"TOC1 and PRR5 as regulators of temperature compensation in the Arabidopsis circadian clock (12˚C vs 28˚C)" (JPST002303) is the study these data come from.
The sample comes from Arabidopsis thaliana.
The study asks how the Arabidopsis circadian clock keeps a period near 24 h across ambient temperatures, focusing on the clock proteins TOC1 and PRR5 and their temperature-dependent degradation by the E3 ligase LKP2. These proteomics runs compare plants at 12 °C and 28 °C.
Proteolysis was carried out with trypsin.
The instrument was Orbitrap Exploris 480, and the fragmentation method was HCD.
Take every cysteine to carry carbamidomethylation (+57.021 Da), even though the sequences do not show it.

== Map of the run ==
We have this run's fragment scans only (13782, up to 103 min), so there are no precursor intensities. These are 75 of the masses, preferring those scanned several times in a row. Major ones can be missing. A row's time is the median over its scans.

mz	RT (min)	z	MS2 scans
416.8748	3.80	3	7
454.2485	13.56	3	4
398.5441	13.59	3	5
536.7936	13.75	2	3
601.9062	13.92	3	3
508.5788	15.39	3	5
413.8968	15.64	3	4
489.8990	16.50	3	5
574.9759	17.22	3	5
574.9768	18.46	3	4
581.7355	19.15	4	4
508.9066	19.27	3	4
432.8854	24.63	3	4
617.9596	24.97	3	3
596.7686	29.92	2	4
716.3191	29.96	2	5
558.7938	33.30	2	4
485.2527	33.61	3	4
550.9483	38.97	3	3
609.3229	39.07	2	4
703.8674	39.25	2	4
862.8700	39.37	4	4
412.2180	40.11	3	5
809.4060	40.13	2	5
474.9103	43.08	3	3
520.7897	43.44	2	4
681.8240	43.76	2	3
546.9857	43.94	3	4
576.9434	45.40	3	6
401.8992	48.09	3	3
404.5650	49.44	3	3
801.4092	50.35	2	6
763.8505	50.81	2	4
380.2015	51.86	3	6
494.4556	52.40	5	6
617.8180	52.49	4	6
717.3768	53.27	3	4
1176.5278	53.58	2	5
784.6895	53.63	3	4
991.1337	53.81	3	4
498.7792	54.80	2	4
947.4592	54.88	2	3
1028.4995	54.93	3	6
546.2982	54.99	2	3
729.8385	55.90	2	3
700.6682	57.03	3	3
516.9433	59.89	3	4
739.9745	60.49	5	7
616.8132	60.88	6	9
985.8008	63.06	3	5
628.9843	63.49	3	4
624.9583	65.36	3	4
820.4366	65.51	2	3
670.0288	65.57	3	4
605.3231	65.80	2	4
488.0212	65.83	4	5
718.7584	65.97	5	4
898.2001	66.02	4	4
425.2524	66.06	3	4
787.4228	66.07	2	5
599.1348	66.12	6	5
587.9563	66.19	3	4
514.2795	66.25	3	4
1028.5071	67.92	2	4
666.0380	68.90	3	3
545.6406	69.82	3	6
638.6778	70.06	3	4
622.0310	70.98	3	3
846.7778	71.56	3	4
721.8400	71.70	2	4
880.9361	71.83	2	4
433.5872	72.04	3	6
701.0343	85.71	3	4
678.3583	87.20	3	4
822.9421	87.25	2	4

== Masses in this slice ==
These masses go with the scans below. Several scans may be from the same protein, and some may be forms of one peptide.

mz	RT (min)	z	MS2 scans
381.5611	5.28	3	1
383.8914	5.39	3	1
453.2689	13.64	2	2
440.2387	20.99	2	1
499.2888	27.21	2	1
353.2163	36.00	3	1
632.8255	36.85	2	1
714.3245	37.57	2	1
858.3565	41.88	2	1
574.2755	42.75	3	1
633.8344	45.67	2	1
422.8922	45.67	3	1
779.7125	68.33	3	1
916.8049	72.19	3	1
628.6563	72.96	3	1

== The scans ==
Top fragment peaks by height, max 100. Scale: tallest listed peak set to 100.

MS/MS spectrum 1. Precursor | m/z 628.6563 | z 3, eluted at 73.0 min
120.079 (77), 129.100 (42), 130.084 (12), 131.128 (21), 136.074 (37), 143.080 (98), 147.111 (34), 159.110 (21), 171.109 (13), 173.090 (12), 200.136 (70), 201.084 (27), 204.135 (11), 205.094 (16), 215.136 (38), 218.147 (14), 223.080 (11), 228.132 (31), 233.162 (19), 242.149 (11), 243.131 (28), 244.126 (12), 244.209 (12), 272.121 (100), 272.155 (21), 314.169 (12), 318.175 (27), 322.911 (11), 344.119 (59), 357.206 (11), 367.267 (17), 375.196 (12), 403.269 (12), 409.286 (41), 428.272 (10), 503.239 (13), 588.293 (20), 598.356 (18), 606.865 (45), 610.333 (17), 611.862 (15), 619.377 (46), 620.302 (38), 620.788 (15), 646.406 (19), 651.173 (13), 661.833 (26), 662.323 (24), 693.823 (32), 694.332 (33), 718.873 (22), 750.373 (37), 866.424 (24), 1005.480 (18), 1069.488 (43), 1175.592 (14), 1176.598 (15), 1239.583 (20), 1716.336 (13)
Labelled peaks:
immonium F 120.079
y1-18 129.100
y1-17 130.084
b2 143.080
y1 147.111
y2-18 200.136
y2 218.147
int(GLG) 228.132
a3 244.126
b3 272.121
int(AEI) 314.169
int(LFG) 318.175
int(FGLG) 375.196
y11^2+ 620.302
y6 750.373
y9 1069.488
y11-64 1175.592
y11-64 13C 1176.598
y11 1239.583
Match: AAEILFGLGFDKEM(ox)QAK, probability 90%
Source protein: ABC transporter F family member 1 (ABCF1, Q9FJH6)

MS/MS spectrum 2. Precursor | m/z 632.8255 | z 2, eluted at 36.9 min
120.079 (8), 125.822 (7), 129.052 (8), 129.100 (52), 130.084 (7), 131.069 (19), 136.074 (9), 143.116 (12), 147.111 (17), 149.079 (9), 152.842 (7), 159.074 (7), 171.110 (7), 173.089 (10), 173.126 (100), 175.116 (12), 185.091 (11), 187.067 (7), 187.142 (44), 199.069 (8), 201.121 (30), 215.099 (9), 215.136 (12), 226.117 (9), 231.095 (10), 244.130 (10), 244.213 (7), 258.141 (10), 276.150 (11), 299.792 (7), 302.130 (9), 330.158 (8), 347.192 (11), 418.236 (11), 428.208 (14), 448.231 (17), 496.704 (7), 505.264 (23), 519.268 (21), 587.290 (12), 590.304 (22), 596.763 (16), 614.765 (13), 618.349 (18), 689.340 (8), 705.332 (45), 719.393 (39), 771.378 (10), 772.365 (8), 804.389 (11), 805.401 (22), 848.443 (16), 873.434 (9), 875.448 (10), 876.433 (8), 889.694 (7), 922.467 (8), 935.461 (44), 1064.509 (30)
Labelled peaks:
a2 173.126
y1 175.116
b2 201.121
b3 330.158
y4 418.236
y5 505.264
y6 618.349
y7 719.393
y8 848.443
y9 935.461
y10 1064.509
Match: SLESETLSSGVR, probability 99%
Source protein: Uncharacterized protein F15G16.80 (F15G16.80, Q9M369)

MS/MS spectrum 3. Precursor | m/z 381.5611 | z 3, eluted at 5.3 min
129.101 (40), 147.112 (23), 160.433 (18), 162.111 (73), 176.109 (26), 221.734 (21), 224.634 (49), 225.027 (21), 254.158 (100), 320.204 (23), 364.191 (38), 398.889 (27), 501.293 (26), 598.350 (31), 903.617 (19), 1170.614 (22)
Labelled peaks:
y1-18 129.101
y1 147.112
b3^2+ 176.109
b4^2+ 224.634
b2 254.158
y4 501.293
y5 598.350
Match: RPPPPPPKEK, probability 99%
Source protein: Uncharacterized protein (AXX17_At1g22560, A0A178W2X9)

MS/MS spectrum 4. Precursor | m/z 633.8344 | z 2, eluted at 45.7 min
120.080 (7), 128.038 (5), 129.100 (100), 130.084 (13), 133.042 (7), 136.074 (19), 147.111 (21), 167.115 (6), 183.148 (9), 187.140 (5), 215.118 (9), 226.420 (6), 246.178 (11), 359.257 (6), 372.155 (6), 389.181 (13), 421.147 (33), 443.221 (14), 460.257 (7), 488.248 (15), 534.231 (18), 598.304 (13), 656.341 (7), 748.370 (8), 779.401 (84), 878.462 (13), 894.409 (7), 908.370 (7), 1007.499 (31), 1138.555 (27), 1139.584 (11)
Labelled peaks:
y1-18 129.100
y1-17 130.084
immonium C(cam) 133.042
immonium Y 136.074
y1 147.111
y2 246.178
y3 359.257
b3-17 372.155
b3 389.181
int(PYC) 421.147
a4 460.257
b4 488.248
int(PYCI) 534.231
b6 748.370
y6 779.401
y7 878.462
y9 1138.555
Match: KMEVPYCIVK, probability 99%
Source protein: Large ribosomal subunit protein eL8z (RPL7AA, P49692) (or a close relative)

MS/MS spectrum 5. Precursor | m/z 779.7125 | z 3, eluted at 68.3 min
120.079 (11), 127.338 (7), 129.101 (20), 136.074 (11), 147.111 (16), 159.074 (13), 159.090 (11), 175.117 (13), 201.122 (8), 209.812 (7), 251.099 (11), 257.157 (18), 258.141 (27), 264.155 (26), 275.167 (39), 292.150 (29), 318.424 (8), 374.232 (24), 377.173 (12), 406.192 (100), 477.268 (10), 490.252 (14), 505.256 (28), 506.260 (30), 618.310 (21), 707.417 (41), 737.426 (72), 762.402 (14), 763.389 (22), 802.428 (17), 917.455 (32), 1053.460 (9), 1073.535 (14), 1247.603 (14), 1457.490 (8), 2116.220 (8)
Labelled peaks:
b2 159.074
y1 175.117
y3 377.173
y4 490.252
y5 618.310
y7 802.428
y8 917.455
y10 1073.535
y12 1247.603
Match: SAATSSNGVDSLSSGVDALQISDR, probability 90%
Source protein: ABC transporter F family member 1 (ABCF1, Q9FJH6)

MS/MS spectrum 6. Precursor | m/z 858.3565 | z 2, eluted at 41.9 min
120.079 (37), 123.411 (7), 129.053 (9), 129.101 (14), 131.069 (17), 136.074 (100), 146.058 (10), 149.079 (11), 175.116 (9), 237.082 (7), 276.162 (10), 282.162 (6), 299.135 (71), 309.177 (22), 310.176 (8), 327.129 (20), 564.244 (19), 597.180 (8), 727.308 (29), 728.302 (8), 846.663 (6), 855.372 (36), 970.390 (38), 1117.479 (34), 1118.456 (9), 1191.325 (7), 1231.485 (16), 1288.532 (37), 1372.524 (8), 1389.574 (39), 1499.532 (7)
Labelled peaks:
immonium F 120.079
immonium Y 136.074
y1 175.116
y2 276.162
a2 299.135
b2 327.129
y4 564.244
y5 727.308
b6-18 728.302
y6 855.372
y7 970.390
y9 1231.485
y10 1288.532
y11-17 1372.524
y11 1389.574
Match: YYTGNFDQYCQTR, probability 99%
Source protein: ABC transporter F family member 1 (ABCF1, Q9FJH6)

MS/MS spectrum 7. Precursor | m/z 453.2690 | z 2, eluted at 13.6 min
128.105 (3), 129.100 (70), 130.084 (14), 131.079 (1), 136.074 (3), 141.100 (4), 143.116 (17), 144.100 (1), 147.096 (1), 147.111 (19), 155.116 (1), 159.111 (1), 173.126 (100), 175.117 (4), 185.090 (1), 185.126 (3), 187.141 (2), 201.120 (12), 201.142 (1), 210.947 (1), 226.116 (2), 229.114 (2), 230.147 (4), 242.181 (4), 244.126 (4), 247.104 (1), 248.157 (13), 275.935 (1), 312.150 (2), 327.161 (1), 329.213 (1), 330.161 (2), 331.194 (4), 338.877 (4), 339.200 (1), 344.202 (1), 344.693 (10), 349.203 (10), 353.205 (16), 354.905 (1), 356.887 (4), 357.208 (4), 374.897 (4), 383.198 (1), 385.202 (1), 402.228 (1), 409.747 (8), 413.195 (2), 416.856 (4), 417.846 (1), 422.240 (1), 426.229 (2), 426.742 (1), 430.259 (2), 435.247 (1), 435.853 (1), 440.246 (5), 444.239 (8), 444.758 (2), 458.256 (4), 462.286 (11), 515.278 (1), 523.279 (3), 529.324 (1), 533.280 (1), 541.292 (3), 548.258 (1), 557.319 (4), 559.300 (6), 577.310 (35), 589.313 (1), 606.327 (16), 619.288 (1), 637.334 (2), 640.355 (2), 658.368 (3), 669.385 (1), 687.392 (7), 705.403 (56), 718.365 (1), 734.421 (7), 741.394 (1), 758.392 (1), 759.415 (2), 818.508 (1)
Labelled peaks:
y1-18 129.100
y1-17 130.084
y1 147.111
a2 173.126
b2 201.120
int(DL) 229.114
y2-18 230.147
int(LK) 242.181
int(KD) 244.126
y2 248.157
int(DLT-18) 312.150
b3 329.213
int(DLT) 330.161
y3-18 331.194
y6-18^2+ 344.202
y6-17^2+ 344.693
y3 349.203
y6^2+ 353.205
int(LKD) 357.208
y7^2+ 409.747
b4-18 426.229
b4 444.239
int(KDLT) 458.256
y4 462.286
a5 529.324
b5 557.319
y5-18 559.300
y5 577.310
b6-18 640.355
b6 658.368
y6-18 687.392
y6 705.403
b7 759.415
Match: SLKDLTTK, probability 99%
Source protein: Oxygen-evolving enhancer protein 3-1, chloroplastic (PSBQ1, Q9XFT3)

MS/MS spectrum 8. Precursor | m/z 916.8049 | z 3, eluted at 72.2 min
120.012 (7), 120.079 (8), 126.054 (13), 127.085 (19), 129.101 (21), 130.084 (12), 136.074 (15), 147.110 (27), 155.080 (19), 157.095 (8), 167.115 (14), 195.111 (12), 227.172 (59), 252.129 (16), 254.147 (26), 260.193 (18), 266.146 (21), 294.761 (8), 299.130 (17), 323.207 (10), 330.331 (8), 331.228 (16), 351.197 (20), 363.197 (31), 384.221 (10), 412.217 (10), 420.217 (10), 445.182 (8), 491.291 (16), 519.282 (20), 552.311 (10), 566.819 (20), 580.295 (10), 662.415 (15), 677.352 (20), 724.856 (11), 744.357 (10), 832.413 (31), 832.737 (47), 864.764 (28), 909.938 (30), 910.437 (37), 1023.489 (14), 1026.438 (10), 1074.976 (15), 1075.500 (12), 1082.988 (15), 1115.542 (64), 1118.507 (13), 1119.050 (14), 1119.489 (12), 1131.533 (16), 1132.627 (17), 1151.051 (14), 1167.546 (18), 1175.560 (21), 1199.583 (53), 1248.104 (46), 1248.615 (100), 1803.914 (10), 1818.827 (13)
Labelled peaks:
immonium F 120.079
a2 129.101
y1-17 130.084
y1 147.110
b2 157.095
int(GPP) 252.129
b3 254.147
y2 260.193
int(PPA) 266.146
int(PSGG) 299.130
y3 331.228
b4 351.197
int(PPPA) 363.197
a6 491.291
b6 519.282
y10^2+ 566.819
y6 662.415
y25^3+ 832.413
y26^3+ 864.764
y17^2+ 909.938
y17^2+ 13C 910.437
y20^2+ 1023.489
y22^2+ 1115.542
y10 1132.627
y23^2+ 1151.051
y24^2+ 1199.583
y25^2+ 1248.104
y25^2+ 13C 1248.615
Match: VGPPPAPSGGLPGTDNSDQARDFALALK, probability 90%
Source protein: a variant or close relative of Oxygen-evolving enhancer protein 3-1, chloroplastic (PSBQ1, Q9XFT3)

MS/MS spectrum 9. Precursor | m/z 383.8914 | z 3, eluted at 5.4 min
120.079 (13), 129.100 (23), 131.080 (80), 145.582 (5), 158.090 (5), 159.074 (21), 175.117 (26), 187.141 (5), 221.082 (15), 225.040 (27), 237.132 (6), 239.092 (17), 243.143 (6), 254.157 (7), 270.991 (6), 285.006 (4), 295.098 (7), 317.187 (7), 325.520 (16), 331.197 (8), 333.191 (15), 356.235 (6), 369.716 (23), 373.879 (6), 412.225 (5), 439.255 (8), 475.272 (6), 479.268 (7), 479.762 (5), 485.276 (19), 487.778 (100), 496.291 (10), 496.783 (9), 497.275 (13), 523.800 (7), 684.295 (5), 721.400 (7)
Labelled peaks:
a2 131.080
y1-17 158.090
b2 159.074
y1 175.117
y5^2+ 243.143
int(PR) 254.157
y3 317.187
y9^3+ 331.197
b6^2+ 333.191
y7^2+ 369.716
b4 412.225
y8-17^2+ 439.255
b10-18^2+ 479.268
b10-17^2+ 479.762
y5 485.276
y9-17^2+ 487.778
y9^2+ 496.291
y7-17 721.400
Match: SAPRPRPAAAR, probability 99%
Source protein: CHCH domain protein (AT12CYS-1, F4KDN4)

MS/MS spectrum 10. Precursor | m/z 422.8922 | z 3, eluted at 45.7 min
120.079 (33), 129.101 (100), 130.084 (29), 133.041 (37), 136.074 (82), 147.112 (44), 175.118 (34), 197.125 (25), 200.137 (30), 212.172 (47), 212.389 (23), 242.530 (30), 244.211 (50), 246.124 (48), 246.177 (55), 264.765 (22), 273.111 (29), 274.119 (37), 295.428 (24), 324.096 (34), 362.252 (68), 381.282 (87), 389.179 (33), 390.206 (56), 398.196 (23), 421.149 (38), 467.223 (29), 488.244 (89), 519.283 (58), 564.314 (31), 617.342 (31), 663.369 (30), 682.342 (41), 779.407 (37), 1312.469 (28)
Same neutral mass as scan 4, in a different charge state and at about the same time. The peaks in common include that scan's b3, b4, y1, y2 and y6.
Labelled peaks:
y1-18 129.101
y1-17 130.084
immonium C(cam) 133.041
immonium Y 136.074
y1 147.112
y2 246.177
b3 389.179
y6^2+ 390.206
int(PYC) 421.149
b4 488.244
y4 519.283
y5 682.342
y6 779.407
Match: KMEVPYCIVK, probability 90%
Source protein: Large ribosomal subunit protein eL8z (RPL7AA, P49692) (or a close relative)

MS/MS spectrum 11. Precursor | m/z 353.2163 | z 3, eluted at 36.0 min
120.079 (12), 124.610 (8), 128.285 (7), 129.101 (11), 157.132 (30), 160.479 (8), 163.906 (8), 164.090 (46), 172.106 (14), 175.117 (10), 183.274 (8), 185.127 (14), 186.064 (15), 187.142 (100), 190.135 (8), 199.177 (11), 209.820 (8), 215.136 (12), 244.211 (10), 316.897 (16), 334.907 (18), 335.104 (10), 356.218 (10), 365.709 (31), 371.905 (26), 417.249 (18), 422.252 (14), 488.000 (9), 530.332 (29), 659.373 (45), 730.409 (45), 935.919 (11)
Labelled peaks:
int(LA-28) 157.132
y1 175.117
int(LA) 185.127
a2 187.142
b2 215.136
y6^2+ 365.709
y3 417.249
y7^2+ 422.252
y4 530.332
y5 659.373
y6 730.409
Match: TLLAELNKR, probability 99%
Source protein: GPN-loop GTPase 3 (C24_LOCUS17771, A0A5S9XS00)

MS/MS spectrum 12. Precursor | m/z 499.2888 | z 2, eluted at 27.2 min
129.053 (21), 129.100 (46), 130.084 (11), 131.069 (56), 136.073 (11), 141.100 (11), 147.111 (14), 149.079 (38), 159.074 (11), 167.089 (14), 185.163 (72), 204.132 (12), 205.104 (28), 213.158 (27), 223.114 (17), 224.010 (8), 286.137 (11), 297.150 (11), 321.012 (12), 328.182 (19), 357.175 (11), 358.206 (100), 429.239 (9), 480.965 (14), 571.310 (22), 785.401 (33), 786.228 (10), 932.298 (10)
Labelled peaks:
y1-18 129.100
y1-17 130.084
y1 147.111
a2 185.163
y2 204.132
b2 213.158
int(DVA) 286.137
int(AAPG) 297.150
b3 328.182
int(DVAA) 357.175
y4 358.206
y5 429.239
y7 571.310
y9 785.401
Match: IVDVAAAPGGK, probability 99%
Source protein: 25S rRNA (cytosine-C(5))-methyltransferase NOP2A (NOP2A, Q9FG73)

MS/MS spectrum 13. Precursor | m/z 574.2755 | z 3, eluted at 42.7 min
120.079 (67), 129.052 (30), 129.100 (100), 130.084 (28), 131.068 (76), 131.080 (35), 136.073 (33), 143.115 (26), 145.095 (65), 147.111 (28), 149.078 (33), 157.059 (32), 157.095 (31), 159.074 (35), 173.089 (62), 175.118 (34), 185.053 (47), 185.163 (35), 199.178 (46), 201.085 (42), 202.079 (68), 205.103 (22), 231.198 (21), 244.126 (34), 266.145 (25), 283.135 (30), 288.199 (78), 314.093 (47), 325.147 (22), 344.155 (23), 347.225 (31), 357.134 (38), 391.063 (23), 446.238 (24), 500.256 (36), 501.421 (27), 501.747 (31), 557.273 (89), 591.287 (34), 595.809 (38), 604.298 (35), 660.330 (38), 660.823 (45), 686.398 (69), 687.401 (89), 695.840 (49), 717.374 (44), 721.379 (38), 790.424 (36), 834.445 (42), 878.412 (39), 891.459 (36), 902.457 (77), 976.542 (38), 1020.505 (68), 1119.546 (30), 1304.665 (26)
Labelled peaks:
y1 175.118
b2-17 185.053
b2 202.079
b3-17 314.093
y7^2+ 446.238
y8-18^2+ 501.747
y4 591.287
y10^2+ 595.809
y11^2+ 660.330
y12^2+ 695.840
y6 790.424
y7 891.459
y8 1020.505
Match: SNEAEAVETAKEWTR, probability 99%
Source protein: Ubiquitin-conjugating enzyme E2 36 (UBC36, Q9FZ48)

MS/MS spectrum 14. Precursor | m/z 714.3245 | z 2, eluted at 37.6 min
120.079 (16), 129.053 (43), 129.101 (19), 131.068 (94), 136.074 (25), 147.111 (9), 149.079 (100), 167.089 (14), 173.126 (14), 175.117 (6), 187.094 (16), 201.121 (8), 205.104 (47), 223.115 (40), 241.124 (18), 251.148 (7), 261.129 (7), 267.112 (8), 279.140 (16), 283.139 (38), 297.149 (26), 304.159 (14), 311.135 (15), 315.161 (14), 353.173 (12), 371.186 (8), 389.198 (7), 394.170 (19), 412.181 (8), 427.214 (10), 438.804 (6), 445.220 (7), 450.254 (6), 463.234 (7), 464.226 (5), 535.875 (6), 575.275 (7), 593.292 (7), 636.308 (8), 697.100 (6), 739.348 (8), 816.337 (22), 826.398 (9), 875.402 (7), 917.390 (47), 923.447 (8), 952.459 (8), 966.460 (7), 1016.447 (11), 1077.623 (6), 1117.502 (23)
Labelled peaks:
immonium F 120.079
immonium Y 136.074
y1 175.117
a2 283.139
y2 304.159
b2 311.135
b3-18 394.170
b3 412.181
y7 816.337
y8 917.390
y9 1016.447
y10 1117.502
Match: YFTVTGENPDER, probability 99%
Source protein: Syntaxin-121 (SYP121, Q9ZSD4)

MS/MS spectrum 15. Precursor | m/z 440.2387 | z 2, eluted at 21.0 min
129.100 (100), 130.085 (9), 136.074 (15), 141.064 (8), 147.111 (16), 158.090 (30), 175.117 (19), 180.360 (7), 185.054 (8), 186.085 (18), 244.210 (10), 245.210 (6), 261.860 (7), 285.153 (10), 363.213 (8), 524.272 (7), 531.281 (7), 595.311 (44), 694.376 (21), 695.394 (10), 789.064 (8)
Labelled peaks:
immonium Y 136.074
a2 158.090
y1 175.117
b2 186.085
b3 285.153
y4 524.272
y5 595.311
y6 694.376
Match: NAVASYVR, probability 90%
Source protein: Uncharacterized protein F15G16.80 (F15G16.80, Q9M369)

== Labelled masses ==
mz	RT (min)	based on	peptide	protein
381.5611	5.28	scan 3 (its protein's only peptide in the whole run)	RPPPPPPKEK	Uncharacterized protein (A0A178W2X9) (rests on one peptide)
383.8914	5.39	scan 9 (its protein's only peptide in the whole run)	SAPRPRPAAAR	AT12CYS-1 (rests on one peptide)
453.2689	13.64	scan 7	SLKDLTTK	PSBQ1
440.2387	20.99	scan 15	NAVASYVR	F15G16.80
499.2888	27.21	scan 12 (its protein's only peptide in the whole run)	IVDVAAAPGGK	NOP2A (rests on one peptide)
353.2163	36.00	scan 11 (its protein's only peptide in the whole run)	TLLAELNKR	GPN-loop GTPase 3 (A0A5S9XS00) (rests on one peptide)
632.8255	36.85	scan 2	SLESETLSSGVR	F15G16.80
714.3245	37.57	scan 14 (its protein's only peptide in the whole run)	YFTVTGENPDER	SYP121 (rests on one peptide)
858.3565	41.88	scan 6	YYTGNFDQYCQTR	ABCF1
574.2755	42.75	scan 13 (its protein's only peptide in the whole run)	SNEAEAVETAKEWTR	UBC36 (rests on one peptide)
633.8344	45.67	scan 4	KMEVPYCIVK	RPL7AA (or a close relative)
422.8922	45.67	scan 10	KMEVPYCIVK	RPL7AA (or a close relative)
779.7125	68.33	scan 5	SAATSSNGVDSLSSGVDALQISDR	ABCF1
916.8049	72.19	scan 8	VGPPPAPSGGLPGTDNSDQARDFALALK	a variant or close relative of PSBQ1
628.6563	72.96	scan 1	AAEILFGLGFDKEM(ox)QAK	ABCF1

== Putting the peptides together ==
- Scans 1, 5 and 6: 3 peptides of ABC transporter F family member 1 (ABCF1, Q9FJH6). These scans cover residues 31-54, 192-208 and 289-301 of its 595 residues.
- Scans 2 and 15: 2 peptides of Uncharacterized protein F15G16.80 (F15G16.80, Q9M369). These scans cover residues 64-71 and 539-550 of its 1388 residues.
- Scans 7 and 8: 2 peptides of Oxygen-evolving enhancer protein 3-1, chloroplastic (PSBQ1, Q9XFT3) or of its close relatives.